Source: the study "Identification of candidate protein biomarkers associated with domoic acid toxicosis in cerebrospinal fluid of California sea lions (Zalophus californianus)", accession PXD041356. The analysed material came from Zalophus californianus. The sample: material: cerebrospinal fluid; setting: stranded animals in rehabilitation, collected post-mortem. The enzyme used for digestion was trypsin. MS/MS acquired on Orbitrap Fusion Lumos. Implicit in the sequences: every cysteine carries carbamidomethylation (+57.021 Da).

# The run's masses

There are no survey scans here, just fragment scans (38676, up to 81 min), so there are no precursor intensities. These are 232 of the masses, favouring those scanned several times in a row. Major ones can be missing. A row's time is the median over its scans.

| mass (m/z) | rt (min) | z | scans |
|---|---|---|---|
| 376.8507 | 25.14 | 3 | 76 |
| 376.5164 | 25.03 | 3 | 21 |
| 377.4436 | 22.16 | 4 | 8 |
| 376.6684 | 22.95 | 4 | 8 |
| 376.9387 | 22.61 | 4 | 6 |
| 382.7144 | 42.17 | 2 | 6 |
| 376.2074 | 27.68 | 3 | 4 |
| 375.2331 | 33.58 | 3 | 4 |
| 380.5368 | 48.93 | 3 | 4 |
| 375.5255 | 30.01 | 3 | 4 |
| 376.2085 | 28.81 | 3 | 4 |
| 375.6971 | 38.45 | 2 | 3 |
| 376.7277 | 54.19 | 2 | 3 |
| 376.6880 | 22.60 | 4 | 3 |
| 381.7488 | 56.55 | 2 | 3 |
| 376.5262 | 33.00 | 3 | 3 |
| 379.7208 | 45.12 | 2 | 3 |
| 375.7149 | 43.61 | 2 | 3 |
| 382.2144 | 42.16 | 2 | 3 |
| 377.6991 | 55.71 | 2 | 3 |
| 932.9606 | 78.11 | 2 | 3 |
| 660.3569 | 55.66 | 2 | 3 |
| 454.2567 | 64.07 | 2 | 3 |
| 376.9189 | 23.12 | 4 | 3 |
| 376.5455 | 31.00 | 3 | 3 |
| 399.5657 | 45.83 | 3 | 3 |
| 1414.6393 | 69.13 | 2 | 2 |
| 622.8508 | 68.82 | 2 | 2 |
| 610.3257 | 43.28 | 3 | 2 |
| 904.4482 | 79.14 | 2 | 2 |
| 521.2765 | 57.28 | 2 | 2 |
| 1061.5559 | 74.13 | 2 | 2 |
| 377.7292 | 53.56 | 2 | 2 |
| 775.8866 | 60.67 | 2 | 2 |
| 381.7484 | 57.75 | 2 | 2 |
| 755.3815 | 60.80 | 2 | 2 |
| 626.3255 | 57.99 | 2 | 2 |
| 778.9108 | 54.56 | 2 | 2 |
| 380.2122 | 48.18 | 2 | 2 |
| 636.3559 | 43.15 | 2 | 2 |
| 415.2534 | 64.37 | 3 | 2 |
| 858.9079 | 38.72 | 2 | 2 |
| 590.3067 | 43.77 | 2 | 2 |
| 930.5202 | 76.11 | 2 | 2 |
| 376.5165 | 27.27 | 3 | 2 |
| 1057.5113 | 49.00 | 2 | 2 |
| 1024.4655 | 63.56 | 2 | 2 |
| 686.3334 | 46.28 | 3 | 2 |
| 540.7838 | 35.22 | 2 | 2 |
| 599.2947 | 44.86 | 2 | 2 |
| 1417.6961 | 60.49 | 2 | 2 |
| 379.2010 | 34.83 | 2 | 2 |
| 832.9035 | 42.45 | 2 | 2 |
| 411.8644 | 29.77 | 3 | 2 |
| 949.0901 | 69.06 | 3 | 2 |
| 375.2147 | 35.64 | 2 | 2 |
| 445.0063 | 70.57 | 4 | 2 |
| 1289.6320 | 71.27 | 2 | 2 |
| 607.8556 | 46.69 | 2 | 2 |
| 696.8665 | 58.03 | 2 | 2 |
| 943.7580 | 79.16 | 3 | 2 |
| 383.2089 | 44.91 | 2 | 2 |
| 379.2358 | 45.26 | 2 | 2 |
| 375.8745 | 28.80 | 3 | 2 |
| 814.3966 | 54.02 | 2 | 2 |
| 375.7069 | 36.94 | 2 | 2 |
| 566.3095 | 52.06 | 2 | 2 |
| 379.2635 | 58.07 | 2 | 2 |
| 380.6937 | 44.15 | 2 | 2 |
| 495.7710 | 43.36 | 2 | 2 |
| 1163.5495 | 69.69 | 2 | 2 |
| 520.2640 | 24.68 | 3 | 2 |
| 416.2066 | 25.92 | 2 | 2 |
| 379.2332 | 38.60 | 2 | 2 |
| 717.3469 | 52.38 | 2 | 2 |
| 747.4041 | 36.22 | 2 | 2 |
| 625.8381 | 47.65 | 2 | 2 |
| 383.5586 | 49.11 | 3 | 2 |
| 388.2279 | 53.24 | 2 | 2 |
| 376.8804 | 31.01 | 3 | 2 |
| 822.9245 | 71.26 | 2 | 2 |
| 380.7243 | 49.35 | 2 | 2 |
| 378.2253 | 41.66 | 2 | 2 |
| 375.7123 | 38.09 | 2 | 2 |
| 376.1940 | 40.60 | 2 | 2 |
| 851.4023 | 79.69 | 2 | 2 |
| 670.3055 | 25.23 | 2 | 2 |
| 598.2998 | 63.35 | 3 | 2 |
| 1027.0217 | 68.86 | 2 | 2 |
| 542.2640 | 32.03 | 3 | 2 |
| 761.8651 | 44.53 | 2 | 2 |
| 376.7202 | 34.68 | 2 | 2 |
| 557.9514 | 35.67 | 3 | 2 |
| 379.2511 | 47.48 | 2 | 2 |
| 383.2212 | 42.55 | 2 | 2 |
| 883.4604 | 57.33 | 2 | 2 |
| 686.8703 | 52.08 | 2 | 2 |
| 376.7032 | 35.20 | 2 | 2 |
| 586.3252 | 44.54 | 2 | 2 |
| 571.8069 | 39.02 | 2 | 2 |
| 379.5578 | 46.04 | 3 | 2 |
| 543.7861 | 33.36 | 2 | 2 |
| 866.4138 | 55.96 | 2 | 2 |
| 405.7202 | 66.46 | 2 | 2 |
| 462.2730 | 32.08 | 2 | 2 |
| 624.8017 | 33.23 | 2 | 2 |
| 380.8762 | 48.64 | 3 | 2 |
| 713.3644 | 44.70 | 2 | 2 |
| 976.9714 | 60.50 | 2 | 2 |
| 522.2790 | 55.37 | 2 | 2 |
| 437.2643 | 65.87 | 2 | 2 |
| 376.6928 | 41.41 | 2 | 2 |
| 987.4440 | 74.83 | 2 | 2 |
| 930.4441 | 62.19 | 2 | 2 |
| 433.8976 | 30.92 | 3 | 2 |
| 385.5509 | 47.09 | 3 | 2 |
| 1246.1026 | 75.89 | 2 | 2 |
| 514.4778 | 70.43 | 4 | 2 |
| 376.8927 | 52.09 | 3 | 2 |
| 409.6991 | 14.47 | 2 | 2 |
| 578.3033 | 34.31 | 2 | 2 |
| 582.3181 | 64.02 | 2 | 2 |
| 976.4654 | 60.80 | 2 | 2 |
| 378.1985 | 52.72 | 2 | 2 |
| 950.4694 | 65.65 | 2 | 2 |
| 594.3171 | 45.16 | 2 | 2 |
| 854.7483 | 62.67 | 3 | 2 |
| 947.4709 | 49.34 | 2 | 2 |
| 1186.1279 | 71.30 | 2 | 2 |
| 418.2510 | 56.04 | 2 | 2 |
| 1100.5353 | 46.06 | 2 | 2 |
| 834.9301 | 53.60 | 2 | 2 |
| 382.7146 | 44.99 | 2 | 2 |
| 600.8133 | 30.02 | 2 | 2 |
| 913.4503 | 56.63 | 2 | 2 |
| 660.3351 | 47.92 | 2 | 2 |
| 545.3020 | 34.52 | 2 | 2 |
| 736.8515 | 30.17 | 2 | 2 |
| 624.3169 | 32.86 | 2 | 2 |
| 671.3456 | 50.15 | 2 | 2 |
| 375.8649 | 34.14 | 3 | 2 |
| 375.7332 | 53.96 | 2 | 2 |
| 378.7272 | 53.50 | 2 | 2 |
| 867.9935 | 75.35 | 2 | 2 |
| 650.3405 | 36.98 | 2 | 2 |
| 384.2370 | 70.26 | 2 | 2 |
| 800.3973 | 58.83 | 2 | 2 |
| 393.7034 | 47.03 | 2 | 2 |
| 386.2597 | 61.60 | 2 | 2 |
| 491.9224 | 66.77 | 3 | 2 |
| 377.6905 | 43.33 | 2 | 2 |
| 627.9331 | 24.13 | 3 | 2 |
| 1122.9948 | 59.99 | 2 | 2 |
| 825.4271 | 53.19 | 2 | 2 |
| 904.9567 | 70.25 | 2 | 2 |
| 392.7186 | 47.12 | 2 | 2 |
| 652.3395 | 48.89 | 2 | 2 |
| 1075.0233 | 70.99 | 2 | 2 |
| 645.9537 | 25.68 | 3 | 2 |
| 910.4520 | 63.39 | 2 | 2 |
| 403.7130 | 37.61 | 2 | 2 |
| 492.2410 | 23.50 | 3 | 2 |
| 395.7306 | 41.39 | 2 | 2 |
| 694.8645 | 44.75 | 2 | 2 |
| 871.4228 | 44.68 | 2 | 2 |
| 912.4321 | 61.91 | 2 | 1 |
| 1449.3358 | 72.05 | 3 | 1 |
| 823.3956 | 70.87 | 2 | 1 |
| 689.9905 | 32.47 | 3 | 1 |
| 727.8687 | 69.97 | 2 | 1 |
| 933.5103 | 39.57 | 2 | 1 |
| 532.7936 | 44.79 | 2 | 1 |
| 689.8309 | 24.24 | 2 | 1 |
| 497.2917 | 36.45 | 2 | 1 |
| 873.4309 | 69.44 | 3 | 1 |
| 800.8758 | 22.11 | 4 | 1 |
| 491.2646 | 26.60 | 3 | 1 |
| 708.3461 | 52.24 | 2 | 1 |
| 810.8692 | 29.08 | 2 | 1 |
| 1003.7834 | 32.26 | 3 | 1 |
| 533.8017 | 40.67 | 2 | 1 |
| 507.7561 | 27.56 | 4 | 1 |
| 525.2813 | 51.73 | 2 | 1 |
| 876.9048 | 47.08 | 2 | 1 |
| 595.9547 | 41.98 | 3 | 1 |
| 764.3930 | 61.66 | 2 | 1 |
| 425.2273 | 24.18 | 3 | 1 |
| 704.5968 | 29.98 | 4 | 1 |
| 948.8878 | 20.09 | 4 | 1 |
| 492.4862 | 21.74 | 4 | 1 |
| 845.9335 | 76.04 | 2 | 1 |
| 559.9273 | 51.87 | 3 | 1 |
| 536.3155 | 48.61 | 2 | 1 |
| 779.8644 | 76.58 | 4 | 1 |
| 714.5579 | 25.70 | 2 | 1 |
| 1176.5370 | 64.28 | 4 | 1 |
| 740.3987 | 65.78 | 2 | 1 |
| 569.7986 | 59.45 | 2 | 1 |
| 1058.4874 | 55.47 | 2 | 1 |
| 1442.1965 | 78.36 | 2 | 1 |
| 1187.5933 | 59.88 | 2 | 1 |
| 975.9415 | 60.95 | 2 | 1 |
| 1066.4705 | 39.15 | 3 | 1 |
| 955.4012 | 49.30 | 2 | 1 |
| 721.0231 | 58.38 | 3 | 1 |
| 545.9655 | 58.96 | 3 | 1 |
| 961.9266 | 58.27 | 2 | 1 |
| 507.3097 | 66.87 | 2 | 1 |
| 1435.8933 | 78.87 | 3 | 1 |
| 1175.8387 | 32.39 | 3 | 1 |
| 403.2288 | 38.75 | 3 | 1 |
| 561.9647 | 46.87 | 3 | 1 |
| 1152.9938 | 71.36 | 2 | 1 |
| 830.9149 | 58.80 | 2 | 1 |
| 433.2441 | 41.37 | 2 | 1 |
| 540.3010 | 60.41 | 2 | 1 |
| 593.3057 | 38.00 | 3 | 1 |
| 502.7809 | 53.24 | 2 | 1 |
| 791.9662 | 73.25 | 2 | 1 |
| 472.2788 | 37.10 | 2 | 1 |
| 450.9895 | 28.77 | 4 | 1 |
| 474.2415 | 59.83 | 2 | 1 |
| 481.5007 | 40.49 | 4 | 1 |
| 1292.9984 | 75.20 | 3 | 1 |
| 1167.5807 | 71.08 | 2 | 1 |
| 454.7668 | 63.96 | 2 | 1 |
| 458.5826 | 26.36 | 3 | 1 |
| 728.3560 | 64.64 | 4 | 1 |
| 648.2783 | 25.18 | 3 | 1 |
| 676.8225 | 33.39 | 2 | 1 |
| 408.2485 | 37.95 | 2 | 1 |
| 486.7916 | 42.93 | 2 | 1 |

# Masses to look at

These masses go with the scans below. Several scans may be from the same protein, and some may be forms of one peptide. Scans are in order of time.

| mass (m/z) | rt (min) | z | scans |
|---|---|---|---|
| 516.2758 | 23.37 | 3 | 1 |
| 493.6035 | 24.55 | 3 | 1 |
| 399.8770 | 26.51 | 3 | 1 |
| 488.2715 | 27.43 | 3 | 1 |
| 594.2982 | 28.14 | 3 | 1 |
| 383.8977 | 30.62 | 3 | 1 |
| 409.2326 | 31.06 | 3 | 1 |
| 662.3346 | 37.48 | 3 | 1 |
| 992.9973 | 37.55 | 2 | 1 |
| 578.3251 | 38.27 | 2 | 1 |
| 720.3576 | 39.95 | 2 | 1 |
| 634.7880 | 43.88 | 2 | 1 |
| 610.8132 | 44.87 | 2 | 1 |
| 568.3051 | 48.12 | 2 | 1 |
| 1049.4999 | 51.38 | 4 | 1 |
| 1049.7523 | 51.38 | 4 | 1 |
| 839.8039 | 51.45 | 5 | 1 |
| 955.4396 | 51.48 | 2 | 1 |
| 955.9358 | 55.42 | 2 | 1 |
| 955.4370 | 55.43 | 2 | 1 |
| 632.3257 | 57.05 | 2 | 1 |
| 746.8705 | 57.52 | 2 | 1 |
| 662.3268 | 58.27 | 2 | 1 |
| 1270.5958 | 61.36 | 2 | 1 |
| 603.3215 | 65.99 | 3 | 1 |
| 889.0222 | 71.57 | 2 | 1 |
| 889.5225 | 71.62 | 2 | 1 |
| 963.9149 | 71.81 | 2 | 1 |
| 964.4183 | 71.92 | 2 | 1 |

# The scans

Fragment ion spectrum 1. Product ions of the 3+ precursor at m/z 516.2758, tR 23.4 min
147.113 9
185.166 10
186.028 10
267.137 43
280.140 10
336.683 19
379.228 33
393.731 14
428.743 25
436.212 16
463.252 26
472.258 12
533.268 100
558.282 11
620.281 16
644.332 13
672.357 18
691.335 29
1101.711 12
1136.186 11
Potential peptides:
#1 LVHHQGLASAPSSSR, 90%
Matched peaks:
185.166  a2
267.137  y5^2+
336.683  b6^2+
428.743  b8^2+
436.212  y4
463.252  b9-18^2+
472.258  b9^2+
533.268  y5
672.357  b6
691.335  y7

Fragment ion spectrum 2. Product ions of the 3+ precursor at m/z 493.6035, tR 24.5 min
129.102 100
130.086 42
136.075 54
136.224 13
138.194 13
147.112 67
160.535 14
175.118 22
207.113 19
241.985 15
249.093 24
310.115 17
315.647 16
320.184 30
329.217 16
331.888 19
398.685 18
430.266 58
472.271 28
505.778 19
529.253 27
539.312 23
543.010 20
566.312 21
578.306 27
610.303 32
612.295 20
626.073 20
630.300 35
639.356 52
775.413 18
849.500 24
Potential peptides:
#1 M(+15.99)RPQTPIHQNLK, 90%
Matched peaks:
129.102  y1-18
130.086  y1-17
147.112  y1
320.184  y5^2+
529.253  b4
610.303  b10^2+
612.295  b5-18
630.300  b5
639.356  y5
849.500  y7

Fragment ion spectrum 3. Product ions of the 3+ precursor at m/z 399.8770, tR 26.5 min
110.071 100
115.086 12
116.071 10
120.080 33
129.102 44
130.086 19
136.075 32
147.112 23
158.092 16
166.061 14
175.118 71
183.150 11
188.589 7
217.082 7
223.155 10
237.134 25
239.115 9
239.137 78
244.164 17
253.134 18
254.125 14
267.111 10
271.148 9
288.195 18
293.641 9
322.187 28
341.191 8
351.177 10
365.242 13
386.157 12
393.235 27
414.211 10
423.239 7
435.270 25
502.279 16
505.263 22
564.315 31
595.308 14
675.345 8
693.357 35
Potential peptides:
#1 NRPHEEFLR, 99%
Matched peaks:
110.071  imm. H
120.080  imm. F
158.092  y1-17
175.118  y1
253.134  b4^2+
254.125  b2-17
271.148  b2
351.177  b3-17
435.270  y3
505.263  b4
564.315  y4
675.345  y5-18
693.357  y5

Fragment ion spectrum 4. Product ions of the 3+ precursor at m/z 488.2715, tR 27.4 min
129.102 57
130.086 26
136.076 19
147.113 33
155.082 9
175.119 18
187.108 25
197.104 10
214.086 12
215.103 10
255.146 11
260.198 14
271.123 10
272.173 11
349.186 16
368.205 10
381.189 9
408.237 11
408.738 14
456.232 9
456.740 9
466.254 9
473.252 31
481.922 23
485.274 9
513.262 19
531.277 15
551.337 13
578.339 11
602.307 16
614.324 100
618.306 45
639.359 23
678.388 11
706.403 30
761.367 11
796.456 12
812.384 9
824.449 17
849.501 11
Compared with scan 2, this peptide measures about 16.00 Da lighter. The peaks in common include that scan's y1, y5 and y7. Shifted by that mass, divided by the ion's charge: scan 2's b4 to 513.262, b10^2+ to 602.307.
Potential peptides:
#1 MRPQTPIHQNLK, 90%
Matched peaks:
129.102  y1-18
130.086  y1-17
147.113  y1
260.198  y2
271.123  b2-17
485.274  y4-17
513.262  b4
602.307  b10^2+
639.359  y5
796.456  a7
824.449  b7
849.501  y7

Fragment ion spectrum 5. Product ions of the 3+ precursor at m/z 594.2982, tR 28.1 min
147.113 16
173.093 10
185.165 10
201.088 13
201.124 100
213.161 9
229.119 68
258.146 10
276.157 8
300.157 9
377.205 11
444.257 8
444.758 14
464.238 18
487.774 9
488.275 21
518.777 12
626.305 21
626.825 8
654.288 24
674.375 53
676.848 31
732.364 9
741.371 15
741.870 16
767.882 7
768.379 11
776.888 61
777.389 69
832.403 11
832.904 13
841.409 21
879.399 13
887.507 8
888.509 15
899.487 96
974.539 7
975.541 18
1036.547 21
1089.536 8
Potential peptides:
#1 VEAETSQHPQPLSTEK, 99%
Matched peaks:
147.113  y1
173.093  int. EA-28
201.088  int. EA
201.124  a2
229.119  b2
258.146  y2-18
276.157  y2
300.157  b3
377.205  y3
464.238  y4
518.777  y9^2+
674.375  y6
676.848  y12^2+
732.364  y13-18^2+
741.371  y13^2+
741.870  y13^2+ M+1
767.882  y14-18^2+
768.379  y14-17^2+
776.888  y14^2+
777.389  y14^2+ M+1
832.403  y15-18^2+
832.904  y15-17^2+
841.409  y15^2+
899.487  y8
1036.547  y9

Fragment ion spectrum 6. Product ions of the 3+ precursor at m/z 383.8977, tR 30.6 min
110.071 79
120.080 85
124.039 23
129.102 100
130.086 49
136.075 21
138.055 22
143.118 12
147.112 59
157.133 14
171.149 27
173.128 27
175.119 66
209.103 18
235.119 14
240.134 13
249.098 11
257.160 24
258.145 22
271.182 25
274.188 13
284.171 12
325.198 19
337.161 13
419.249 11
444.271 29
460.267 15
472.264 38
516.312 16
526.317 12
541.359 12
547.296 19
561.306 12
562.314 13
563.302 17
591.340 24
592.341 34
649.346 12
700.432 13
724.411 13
Potential peptides:
#1 LAQHALAGIQK, 90%
Matched peaks:
110.071  imm. H
129.102  y1-18
130.086  y1-17
147.112  y1
157.133  a2
257.160  y2-18
258.145  y2-17
337.161  int. AQH
419.249  y8^2+
516.312  y5
700.432  y7

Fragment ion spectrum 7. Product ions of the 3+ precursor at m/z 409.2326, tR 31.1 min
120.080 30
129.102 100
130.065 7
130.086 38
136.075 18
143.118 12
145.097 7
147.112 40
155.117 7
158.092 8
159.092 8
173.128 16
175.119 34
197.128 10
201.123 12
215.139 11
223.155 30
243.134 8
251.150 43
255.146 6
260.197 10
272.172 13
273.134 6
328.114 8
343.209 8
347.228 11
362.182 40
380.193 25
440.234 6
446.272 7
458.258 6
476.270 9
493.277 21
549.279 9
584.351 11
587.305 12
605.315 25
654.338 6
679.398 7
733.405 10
Potential peptides:
#1 HLELKEESLK, 99%
Matched peaks:
129.102  y1-18
130.086  y1-17
147.112  y1
173.128  int. SL-28
201.123  int. SL
215.139  int. LE-28
223.155  a2
243.134  int. LE
251.150  b2
260.197  y2
347.228  y3
362.182  b3-18
380.193  b3
440.234  b7^2+
458.258  y4-18
476.270  y4
493.277  b4
587.305  y5-18
605.315  y5
733.405  y6

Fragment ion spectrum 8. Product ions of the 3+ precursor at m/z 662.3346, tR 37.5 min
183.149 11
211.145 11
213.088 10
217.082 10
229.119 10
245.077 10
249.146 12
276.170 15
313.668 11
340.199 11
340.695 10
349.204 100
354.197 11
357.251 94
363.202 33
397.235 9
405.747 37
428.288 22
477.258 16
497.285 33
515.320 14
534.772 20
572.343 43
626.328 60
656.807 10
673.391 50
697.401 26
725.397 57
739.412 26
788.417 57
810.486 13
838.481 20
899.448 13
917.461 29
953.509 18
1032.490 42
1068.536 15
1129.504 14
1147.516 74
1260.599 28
Potential peptides:
#1 RKPDEVLDDEDTGSAPLK, 99%
Matched peaks:
183.149  int. PL-28
211.145  int. PL
213.088  int. PD
217.082  int. DT
229.119  int. EV
245.077  int. DE
249.146  b4^2+
313.668  b5^2+
354.197  b6-18^2+
357.251  y3
363.202  b6^2+
428.288  y4
477.258  b8^2+
497.285  b4
515.320  y5
534.772  b9^2+
572.343  y6
626.328  b5
656.807  b11^2+
673.391  y7
697.401  a6
725.397  b6
788.417  y8
810.486  a7
838.481  b7
899.448  y9-18
917.461  y9
953.509  b8
1032.490  y10
1068.536  b9
1129.504  y11-18
1147.516  y11
1260.599  y12

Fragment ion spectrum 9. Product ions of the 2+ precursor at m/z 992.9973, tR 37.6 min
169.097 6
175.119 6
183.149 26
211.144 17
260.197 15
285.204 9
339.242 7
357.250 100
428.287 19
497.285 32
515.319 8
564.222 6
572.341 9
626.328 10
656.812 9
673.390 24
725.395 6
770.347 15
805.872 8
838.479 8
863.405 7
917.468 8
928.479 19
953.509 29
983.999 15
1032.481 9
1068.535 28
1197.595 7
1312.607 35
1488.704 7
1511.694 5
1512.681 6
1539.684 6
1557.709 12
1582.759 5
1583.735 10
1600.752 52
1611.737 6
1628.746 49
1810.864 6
Same neutral mass as scan 8, at another charge and at about the same time. Recurring here: scan 8's b11^2+, y3, y4, y5, y6, y7, y9 and y10.
Potential peptides:
#1 RKPDEVLDDEDTGSAPLK, 99%
Matched peaks:
169.097  int. AP
183.149  int. PL-28
211.144  int. PL
260.197  y2
285.204  b2
339.242  y3-18
357.250  y3
428.287  y4
497.285  b4
515.319  y5
572.341  y6
626.328  b5
656.812  b11^2+
673.390  y7
725.395  b6
770.347  b14-18^2+
805.872  b15-18^2+
838.479  b7
863.405  b16^2+
917.468  y9
953.509  b8
983.999  p-18^2+
1032.481  y10
1068.535  b9
1312.607  b11
1488.704  y14
1539.684  b14-18
1557.709  b14
1600.752  a15
1611.737  b15-17
1628.746  b15
1810.864  y17-18

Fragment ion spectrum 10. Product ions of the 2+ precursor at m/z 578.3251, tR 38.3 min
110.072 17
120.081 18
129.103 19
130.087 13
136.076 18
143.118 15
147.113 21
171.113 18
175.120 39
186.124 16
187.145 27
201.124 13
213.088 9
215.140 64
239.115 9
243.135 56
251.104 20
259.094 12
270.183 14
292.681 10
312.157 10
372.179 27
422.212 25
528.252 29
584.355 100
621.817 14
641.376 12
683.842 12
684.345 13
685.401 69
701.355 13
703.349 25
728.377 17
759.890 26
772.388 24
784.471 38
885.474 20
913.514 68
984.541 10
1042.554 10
Potential peptides:
#1 LEEVTPVAAAR, 99%
Matched peaks:
175.120  y1
201.124  int. VT
215.140  a2
243.135  b2
259.094  int. EE
292.681  y6^2+
372.179  b3
584.355  y6
685.401  y7
784.471  y8
913.514  y9
1042.554  y10
Probably co-isolated: AVVLAANHFGR (2+), giving b2 171.113, b3 270.183, y6 701.355, y7 772.388, y8 885.474, y9 984.541

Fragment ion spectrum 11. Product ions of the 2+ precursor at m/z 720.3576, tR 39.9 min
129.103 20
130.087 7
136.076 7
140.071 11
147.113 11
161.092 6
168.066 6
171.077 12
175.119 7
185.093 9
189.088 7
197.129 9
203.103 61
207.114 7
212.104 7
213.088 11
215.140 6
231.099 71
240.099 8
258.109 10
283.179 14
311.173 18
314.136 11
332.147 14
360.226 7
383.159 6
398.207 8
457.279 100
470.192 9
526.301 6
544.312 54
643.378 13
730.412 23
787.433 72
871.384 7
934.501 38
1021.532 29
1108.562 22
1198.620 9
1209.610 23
Potential peptides:
#1 TETSSFGSVSPGGVK, 99%
Matched peaks:
129.103  y1-18
130.087  y1-17
147.113  y1
161.092  int. TS-28
171.077  int. TS-18
185.093  int. SP
189.088  int. TS
203.103  a2
212.104  int. PGG
213.088  b2-18
231.099  b2
311.173  int. PGGV
314.136  b3-18
332.147  b3
360.226  y4
457.279  y5
526.301  y6-18
544.312  y6
643.378  y7
730.412  y8
787.433  y9
934.501  y10
1021.532  y11
1108.562  y12
1209.610  y13

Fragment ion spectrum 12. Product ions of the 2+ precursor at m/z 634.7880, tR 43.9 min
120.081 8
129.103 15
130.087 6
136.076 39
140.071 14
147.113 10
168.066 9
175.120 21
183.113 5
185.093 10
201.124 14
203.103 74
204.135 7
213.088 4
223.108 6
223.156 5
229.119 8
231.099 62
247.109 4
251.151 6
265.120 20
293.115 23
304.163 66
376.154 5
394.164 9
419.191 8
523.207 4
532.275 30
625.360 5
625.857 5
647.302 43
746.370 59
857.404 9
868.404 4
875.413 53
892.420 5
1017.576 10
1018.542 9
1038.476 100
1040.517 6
Potential peptides:
#1 TEYEVDLDER, 99%
Matched peaks:
136.076  imm. Y
175.120  y1
201.124  int. EV-28
203.103  a2
213.088  b2-18
229.119  int. EV
231.099  b2
265.120  int. EY-28
293.115  int. EY
304.163  y2
376.154  b3-18
394.164  b3
419.191  y3
523.207  b4
532.275  y4
647.302  y5
746.370  y6
857.404  y7-18
875.413  y7
1038.476  y8

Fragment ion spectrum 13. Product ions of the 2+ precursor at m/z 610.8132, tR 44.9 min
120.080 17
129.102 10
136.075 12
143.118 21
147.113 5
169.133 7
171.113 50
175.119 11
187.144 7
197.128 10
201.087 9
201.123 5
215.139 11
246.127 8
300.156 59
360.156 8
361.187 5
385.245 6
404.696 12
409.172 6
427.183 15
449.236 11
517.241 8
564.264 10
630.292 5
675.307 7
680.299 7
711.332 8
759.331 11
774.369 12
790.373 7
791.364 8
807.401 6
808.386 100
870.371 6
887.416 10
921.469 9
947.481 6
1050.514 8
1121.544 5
Potential peptides:
#1 GIEIVCKDMR, 90%
Matched peaks:
143.118  a2
171.113  b2
175.119  y1
300.156  b3
404.696  y6^2+
449.236  b8-18^2+
517.241  y8-17^2+
790.373  y6-18
791.364  y6-17
808.386  y6
921.469  y7
1050.514  y8

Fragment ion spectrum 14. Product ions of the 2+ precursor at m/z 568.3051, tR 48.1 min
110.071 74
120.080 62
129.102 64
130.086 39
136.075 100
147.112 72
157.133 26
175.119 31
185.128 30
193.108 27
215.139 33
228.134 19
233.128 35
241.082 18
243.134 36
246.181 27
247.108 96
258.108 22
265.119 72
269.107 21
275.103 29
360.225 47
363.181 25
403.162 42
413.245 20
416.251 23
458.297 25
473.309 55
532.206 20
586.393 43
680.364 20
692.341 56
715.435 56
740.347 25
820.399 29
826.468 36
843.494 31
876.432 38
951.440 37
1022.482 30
Potential peptides:
#1 EYQELLNVK, 90%
Matched peaks:
129.102  y1-18
130.086  y1-17
136.075  imm. Y
147.112  y1
215.139  int. EL-28
228.134  int. LN
243.134  int. EL
246.181  y2
258.108  int. QE
265.119  a2
275.103  b2-18
360.225  y3
403.162  b3-18
413.245  y7-18^2+
473.309  y4
532.206  b4-18
586.393  y5
715.435  y6
826.468  y7-17
843.494  y7

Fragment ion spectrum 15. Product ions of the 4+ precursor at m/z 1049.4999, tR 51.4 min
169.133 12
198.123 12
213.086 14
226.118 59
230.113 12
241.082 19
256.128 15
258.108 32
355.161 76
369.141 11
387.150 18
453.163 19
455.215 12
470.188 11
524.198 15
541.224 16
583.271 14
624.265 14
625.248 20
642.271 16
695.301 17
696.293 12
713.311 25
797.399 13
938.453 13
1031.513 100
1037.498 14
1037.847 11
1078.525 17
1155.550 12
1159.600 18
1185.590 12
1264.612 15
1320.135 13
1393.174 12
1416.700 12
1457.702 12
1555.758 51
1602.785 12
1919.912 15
Potential peptides:
#1 QEETATAPQEPVEEQSATIHVSETWEQKPHFESSTVK, 90%
Matched peaks:
198.123  int. PQ-28
226.118  int. PQ
230.113  a2
241.082  b2-17
258.108  b2
355.161  int. PQE
369.141  b3-18
387.150  b3
455.215  int. EPVE
470.188  b4-18
541.224  b5-18
583.271  int. PVEEQ
642.271  b6-18
713.311  b7-18
797.399  y7
1031.513  y9
1037.498  y27^3+
1078.525  y18^2+
1155.550  y30^3+
1159.600  y10
1185.590  y20^2+
1264.612  y22^2+
1320.135  y23-17^2+
1393.174  y24^2+
1416.700  y12
1457.702  y25^2+
1555.758  y27^2+
1602.785  y13
1919.912  y16

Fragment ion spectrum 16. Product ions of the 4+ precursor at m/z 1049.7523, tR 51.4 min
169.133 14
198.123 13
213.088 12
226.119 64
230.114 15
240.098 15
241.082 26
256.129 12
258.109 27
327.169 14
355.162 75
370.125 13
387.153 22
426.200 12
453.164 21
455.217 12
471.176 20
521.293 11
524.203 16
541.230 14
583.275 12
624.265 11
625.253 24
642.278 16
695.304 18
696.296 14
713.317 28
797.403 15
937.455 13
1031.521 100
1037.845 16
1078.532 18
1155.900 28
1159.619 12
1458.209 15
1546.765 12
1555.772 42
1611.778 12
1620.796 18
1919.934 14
Potential peptides:
#1 QEETATAPQEPVEEQSATIHVSETWEQKPHFESSTVK with an M+1 precursor, 85%
Matched peaks:
198.123  int. PQ-28
226.119  int. PQ
230.114  a2
240.098  b2-18
241.082  b2-17
258.109  b2
355.162  int. PQE
370.125  b3-17
387.153  b3
426.200  int. APQE
455.217  int. EPVE
471.176  b4-17
521.293  y5
541.230  b5-18
583.275  int. PVEEQ
642.278  b6-18
713.317  b7-18
797.403  y7
1031.521  y9
1078.532  y18^2+
1159.619  y10
1546.765  y27-18^2+
1555.772  y27^2+
1611.778  y28-17^2+
1919.934  y16

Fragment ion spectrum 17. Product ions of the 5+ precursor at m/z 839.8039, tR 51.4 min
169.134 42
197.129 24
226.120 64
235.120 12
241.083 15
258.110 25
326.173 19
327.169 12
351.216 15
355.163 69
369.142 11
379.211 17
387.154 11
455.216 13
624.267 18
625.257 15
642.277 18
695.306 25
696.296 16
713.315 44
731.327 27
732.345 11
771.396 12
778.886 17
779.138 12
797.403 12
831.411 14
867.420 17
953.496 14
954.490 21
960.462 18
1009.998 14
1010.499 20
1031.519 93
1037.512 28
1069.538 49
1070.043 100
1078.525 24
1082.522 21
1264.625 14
The same neutral mass as scan 15, at another charge and at about the same time. Recurring here: that scan's b2, b3, y7, y9, y18^2+, y22^2+ and y27^3+.
Potential peptides:
#1 QEETATAPQEPVEEQSATIHVSETWEQKPHFESSTVK, 90%
Matched peaks:
241.083  b2-17
258.110  b2
326.173  int. EPV
355.163  int. PQE
369.142  b3-18
387.154  b3
455.216  int. EPVE
642.277  b6-18
713.315  b7-18
731.327  b7
797.403  y7
960.462  y16^2+
1009.998  y17^2+
1010.499  y17^2+ M+1
1031.519  y9
1037.512  y27^3+
1078.525  y18^2+
1264.625  y22^2+

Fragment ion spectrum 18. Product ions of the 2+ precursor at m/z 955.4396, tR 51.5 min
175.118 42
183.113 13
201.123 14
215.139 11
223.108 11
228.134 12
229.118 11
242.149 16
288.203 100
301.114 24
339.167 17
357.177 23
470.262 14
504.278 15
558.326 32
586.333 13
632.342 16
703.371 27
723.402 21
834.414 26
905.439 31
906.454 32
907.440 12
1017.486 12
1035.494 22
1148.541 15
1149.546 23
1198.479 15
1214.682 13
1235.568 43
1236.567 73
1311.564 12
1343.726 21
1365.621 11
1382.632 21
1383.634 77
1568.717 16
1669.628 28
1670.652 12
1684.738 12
Potential peptides:
#1 GAVDGQFSNEAMAQTDIR, 99%
Matched peaks:
175.118  y1
228.134  b3
288.203  y2
301.114  int. DGQ
504.278  y4
632.342  y5
703.371  y6
834.414  y7
905.439  y8
1148.541  y10
1235.568  y11
1365.621  y12-17
1382.632  y12

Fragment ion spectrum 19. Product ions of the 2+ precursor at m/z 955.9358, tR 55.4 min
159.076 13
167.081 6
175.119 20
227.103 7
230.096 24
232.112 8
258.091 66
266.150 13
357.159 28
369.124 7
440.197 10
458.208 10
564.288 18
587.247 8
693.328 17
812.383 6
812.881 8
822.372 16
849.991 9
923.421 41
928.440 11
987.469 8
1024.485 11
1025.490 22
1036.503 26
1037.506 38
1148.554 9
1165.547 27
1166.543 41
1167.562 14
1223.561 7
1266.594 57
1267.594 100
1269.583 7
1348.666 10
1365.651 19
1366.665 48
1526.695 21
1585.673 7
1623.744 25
Potential peptides:
#1 TGEPCVTELTEENFQR with an M+1 precursor, 99%
Matched peaks:
159.076  b2
175.119  y1
357.159  int. PCV
458.208  int. PCVT
564.288  y4
587.247  int. PCVTE
693.328  y5
822.372  y6
923.421  y7
1036.503  y8
1037.506  y8 M+1
1165.547  y9
1166.543  y9 M+1
1266.594  y10
1267.594  y10 M+1
1365.651  y11
1366.665  y11 M+1

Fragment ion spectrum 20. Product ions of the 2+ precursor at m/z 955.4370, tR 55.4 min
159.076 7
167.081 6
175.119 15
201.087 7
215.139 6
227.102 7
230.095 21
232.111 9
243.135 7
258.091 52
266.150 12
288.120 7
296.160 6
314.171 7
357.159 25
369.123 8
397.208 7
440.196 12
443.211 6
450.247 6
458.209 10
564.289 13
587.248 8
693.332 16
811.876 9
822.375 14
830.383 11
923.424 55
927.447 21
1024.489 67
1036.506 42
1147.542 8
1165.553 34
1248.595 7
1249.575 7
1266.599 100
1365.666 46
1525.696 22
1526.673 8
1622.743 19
Potential peptides:
#1 TGEPCVTELTEENFQR, 99%
Matched peaks:
159.076  b2
175.119  y1
215.139  int. LT
227.102  int. EP
230.095  int. PC-28
243.135  int. EL
258.091  int. PC
288.120  b3
357.159  int. PCV
450.247  y3
458.209  int. PCVT
564.289  y4
587.248  int. PCVTE
693.332  y5
811.876  y13^2+
822.375  y6
923.424  y7
1036.506  y8
1147.542  y9-18
1165.553  y9
1248.595  y10-18
1249.575  y10-17
1266.599  y10
1365.666  y11
1525.696  y12
1622.743  y13

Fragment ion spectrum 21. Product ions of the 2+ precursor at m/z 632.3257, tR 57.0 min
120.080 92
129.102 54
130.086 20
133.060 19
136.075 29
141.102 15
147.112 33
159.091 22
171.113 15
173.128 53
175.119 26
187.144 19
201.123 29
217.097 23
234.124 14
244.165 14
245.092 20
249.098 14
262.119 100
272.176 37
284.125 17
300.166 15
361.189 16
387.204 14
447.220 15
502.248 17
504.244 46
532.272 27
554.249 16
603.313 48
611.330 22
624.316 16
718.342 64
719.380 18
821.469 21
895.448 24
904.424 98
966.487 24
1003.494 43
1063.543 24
Potential peptides:
#1 SLPADILYEDK, 90%
Matched peaks:
129.102  y1-18
130.086  y1-17
136.075  imm. Y
147.112  y1
173.128  a2
201.123  b2
284.125  int. PAD
532.272  y9^2+
554.249  y4
895.448  y7
966.487  y8
1063.543  y9
Probably co-isolated: FNVWDVGGQDK (2+), giving b2 262.119, b3 361.189, y4 447.220, y5 504.244, y6 603.313, y7 718.342, y8 904.424, y9 1003.494

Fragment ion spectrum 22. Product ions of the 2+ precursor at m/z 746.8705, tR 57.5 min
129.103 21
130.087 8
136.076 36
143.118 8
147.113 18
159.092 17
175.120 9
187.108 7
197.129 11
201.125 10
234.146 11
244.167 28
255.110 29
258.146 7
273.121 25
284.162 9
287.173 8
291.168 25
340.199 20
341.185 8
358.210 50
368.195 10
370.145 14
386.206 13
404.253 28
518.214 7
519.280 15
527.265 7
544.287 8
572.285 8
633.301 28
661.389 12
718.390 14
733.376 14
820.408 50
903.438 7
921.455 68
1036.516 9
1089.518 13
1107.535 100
Potential peptides:
#1 AGSGIWTSVDDIGSK, 99%
Matched peaks:
129.103  y1-18
130.087  y1-17
147.113  y1
159.092  imm. W
187.108  int. SV
234.146  y2
255.110  b4-18
258.146  int. SGI
273.121  b4
291.168  y3
358.210  a5
368.195  b5-18
386.206  b5
404.253  y4
519.280  y5
544.287  a6
572.285  b6
733.376  y7
820.408  y8
903.438  y9-18
921.455  y9
1089.518  y10-18
1107.535  y10

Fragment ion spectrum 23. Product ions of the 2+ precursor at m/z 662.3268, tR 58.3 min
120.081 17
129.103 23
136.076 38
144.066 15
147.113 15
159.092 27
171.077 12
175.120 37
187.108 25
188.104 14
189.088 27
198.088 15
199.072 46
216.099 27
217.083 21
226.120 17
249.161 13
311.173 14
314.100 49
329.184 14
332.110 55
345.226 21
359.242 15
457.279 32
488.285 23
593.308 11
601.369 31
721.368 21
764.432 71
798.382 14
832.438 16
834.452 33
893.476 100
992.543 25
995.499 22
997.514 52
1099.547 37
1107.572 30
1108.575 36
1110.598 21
Potential peptides:
#1 DTDVEYLEIAR, 99%
Matched peaks:
136.076  imm. Y
175.120  y1
189.088  a2
199.072  b2-18
217.083  b2
314.100  b3-18
332.110  b3
359.242  y3
488.285  y4
601.369  y5
764.432  y6
893.476  y7
992.543  y8
1107.572  y9
1108.575  y9 M+1

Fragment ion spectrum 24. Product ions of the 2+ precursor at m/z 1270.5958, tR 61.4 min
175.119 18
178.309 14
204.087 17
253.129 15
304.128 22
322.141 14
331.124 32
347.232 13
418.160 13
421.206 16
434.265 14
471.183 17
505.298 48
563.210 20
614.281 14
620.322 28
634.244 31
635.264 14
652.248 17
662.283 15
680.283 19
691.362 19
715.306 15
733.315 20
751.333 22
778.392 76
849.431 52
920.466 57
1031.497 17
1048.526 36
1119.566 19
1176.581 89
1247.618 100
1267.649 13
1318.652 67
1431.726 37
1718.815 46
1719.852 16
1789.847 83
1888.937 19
Potential peptides:
#1 ASGDASYVAGDDLAAGAQAASADASSLK, 99%
Matched peaks:
304.128  int. ASY-18
322.141  int. ASY
331.124  b4
347.232  y3
421.206  int. ASYV
434.265  y4
471.183  b6-18
505.298  y5
620.322  y6
634.244  b7-18
652.248  b7
691.362  y7
733.315  b8-18
751.333  b8
778.392  y8
849.431  y9
920.466  y10
1031.497  y11-17
1048.526  y11
1119.566  y12
1176.581  y13
1247.618  y14
1318.652  y15
1431.726  y16
1718.815  y19
1789.847  y20
1888.937  y21

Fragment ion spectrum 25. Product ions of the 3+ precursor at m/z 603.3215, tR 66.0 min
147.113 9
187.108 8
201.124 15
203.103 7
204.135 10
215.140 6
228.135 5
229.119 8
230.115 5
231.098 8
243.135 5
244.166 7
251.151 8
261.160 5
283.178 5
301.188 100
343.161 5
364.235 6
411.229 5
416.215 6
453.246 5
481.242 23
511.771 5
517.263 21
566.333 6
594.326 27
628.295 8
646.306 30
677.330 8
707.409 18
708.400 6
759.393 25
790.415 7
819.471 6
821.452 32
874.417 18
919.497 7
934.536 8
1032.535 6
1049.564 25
Potential peptides:
#1 TELHILNLDLETDPGK, 99%
Matched peaks:
147.113  y1
187.108  y2-17
201.124  int. LD-28
203.103  a2
204.135  y2
215.140  int. EL-28
228.135  int. LN
229.119  int. LD
231.098  b2
243.135  int. EL
251.151  int. LH
283.178  y3-18
301.188  y3
343.161  int. NLD
364.235  int. LHI
411.229  b7^2+
416.215  y4
453.246  a4
481.242  b4
517.263  y5
566.333  a5
594.326  b5
628.295  y6-18
646.306  y6
707.409  b6
759.393  y7
821.452  b7
874.417  y8
934.536  b8
1032.535  b9-17
1049.564  b9

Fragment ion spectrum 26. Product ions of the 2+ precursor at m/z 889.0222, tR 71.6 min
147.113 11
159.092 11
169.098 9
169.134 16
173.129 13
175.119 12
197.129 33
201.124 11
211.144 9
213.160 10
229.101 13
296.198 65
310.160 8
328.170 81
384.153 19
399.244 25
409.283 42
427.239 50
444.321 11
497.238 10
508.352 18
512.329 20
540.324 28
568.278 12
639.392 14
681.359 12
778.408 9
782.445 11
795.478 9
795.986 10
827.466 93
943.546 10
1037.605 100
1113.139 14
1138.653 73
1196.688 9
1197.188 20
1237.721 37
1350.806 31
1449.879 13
Potential peptides:
#1 MPVVLVTPLPNGDLALK, 99%
Matched peaks:
147.113  y1
169.134  int. PV-28
173.129  int. VT-28
197.129  int. PV
201.124  int. VT
211.144  int. PL
213.160  int. VL
229.101  b2
296.198  int. PVV
310.160  b3-18
328.170  b3
384.153  int. PNGD
399.244  a4
409.283  int. PVVL
427.239  b4
444.321  y4
497.238  int. PNGDL
508.352  int. PVVLV
512.329  a5
540.324  b5
568.278  int. PNGDLA
639.392  b6
827.466  y8
1037.605  y10
1138.653  y11
1237.721  y12
1350.806  y13
1449.879  y14

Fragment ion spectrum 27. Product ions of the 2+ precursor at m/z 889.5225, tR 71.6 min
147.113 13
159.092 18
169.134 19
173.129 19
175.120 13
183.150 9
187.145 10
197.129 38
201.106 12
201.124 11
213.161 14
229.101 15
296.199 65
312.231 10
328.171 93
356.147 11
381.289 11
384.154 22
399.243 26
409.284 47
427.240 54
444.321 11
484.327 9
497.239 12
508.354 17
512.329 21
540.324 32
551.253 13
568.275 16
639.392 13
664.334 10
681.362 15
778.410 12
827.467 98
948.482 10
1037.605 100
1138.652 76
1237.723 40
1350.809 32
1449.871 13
Potential peptides:
#1 MPVVLVTPLPNGDLALK with an M+1 precursor, 99%
Matched peaks:
147.113  y1
169.134  int. PV-28
173.129  int. VT-28
197.129  int. PV
201.106  a2
201.124  int. VT
213.161  int. VL
229.101  b2
296.199  int. PVV
312.231  int. VVL
328.171  b3
384.154  int. PNGD
399.243  a4
409.284  int. PVVL
427.240  b4
444.321  y4
497.239  int. PNGDL
508.354  int. PVVLV
512.329  a5
540.324  b5
568.275  int. PNGDLA
639.392  b6
827.467  y8
1037.605  y10
1138.652  y11
1237.723  y12
1350.809  y13
1449.871  y14

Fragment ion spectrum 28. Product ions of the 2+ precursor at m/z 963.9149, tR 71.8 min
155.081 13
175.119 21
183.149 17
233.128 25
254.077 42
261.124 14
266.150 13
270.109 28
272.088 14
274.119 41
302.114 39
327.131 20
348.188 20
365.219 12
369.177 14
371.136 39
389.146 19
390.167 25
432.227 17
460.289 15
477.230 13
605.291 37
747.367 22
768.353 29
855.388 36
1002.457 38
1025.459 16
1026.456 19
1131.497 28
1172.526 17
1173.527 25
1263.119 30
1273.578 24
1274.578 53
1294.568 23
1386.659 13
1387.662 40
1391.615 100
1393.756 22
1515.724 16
Potential peptides:
#1 DWSFPYEFSYGAEGGSK, 99%
Matched peaks:
233.128  int. PY-28
261.124  int. PY
274.119  a2
302.114  b2
348.188  y4
371.136  b3-18
389.146  b3
390.167  int. PYE
477.230  y5
605.291  y7
768.353  y8
855.388  y9
1002.457  y10
1131.497  y11
1294.568  y12
1391.615  y13

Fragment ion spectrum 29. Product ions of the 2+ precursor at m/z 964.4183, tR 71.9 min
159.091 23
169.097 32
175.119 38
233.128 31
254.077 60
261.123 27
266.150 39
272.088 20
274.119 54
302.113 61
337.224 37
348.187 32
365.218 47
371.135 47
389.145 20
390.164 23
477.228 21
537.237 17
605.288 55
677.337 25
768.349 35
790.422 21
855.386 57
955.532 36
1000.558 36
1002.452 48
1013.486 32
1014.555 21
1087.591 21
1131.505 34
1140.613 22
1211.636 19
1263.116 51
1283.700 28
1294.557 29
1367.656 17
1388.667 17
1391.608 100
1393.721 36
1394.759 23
Potential peptides:
#1 DWSFPYEFSYGAEGGSK with an M+1 precursor, 99%
Matched peaks:
159.091  imm. W
233.128  int. PY-28
261.123  int. PY
274.119  a2
302.113  b2
348.187  y4
371.135  b3-18
389.145  b3
390.164  int. PYE
477.228  y5
537.237  int. FPYE
605.288  y7
768.349  y8
855.386  y9
1002.452  y10
1294.557  y12
1391.608  y13

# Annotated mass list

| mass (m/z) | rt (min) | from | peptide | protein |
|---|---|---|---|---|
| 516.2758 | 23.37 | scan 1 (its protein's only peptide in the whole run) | LVHHQGLASAPSSSR | SLC25A18 (rests on one peptide) |
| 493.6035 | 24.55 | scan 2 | M(+15.99)RPQTPIHQNLK | MTMR1 |
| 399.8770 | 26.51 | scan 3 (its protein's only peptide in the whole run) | NRPHEEFLR | TBCE (rests on one peptide) |
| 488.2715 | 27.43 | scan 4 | MRPQTPIHQNLK | MTMR1 |
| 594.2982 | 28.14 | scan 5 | VEAETSQHPQPLSTEK | EPB41L3 |
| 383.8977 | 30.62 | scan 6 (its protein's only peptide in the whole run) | LAQHALAGIQK | ARFGEF3 (rests on one peptide) |
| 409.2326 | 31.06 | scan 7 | HLELKEESLK | ATL1 |
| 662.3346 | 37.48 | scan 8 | RKPDEVLDDEDTGSAPLK | BSG |
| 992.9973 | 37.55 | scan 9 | RKPDEVLDDEDTGSAPLK | BSG |
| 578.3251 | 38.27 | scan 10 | LEEVTPVAAAR | EPB41L3 |
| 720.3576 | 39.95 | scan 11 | TETSSFGSVSPGGVK | EPB41L3 |
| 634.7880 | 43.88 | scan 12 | TEYEVDLDER | BSG |
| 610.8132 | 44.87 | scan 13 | GIEIVCKDMR | MTMR1 |
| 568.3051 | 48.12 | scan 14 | EYQELLNVK | - |
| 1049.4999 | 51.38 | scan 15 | QEETATAPQEPVEEQSATIHVSETWEQKPHFESSTVK | EPB41L3 |
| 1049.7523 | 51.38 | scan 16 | QEETATAPQEPVEEQSATIHVSETWEQKPHFESSTVK with an M+1 precursor | EPB41L3 |
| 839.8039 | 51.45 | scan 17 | QEETATAPQEPVEEQSATIHVSETWEQKPHFESSTVK | EPB41L3 |
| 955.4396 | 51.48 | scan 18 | GAVDGQFSNEAMAQTDIR | LCNL1 |
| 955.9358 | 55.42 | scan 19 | TGEPCVTELTEENFQR with an M+1 precursor | ERC1 |
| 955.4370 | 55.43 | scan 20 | TGEPCVTELTEENFQR | ERC1 |
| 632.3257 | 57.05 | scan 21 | SLPADILYEDK | HINT2 |
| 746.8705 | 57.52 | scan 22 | AGSGIWTSVDDIGSK | BSG |
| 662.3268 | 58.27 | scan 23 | DTDVEYLEIAR | LGI1 |
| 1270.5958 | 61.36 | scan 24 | ASGDASYVAGDDLAAGAQAASADASSLK | EPB41L3 |
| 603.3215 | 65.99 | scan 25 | TELHILNLDLETDPGK | BSG |
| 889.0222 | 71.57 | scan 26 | MPVVLVTPLPNGDLALK | LCNL1 |
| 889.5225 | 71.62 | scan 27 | MPVVLVTPLPNGDLALK with an M+1 precursor | LCNL1 |
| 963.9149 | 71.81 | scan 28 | DWSFPYEFSYGAEGGSK | ATL1 |
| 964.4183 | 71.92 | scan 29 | DWSFPYEFSYGAEGGSK with an M+1 precursor | ATL1 |

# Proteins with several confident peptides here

- Scans 2, 4 and 13: 2 peptides of phosphatidylinositol-3,5-bisphosphate 3-phosphatase (MTMR1, A0A6J2EDI7). These scans cover residues 95-104 and 532-543 of its 588 residues.
- Scans 5, 10, 11, 15, 16, 17 and 24: 5 peptides of Protein 4.1 (EPB41L3, A0A6J2BKJ6). These scans cover residues 508-518, 715-730, 748-775 and 801-852 of its 972 residues.
- Scans 7, 28 and 29: 2 peptides of Atlastin-1 (ATL1, A0A6J2BB14). These scans cover residues 218-234 and 391-400 of its 558 residues.
- Scans 8, 9, 12, 22 and 25: 4 peptides of Basigin (BSG, A0A6J2CL88). These scans cover residues 22-36, 72-81, 167-182 and 233-250 of its 268 residues.
- Scans 18, 26 and 27: 2 peptides of Lipocalin-like 1 protein isoform X2 (LCNL1, A0A6J2EY34). These scans cover residues 60-76 and 96-113 of its 184 residues.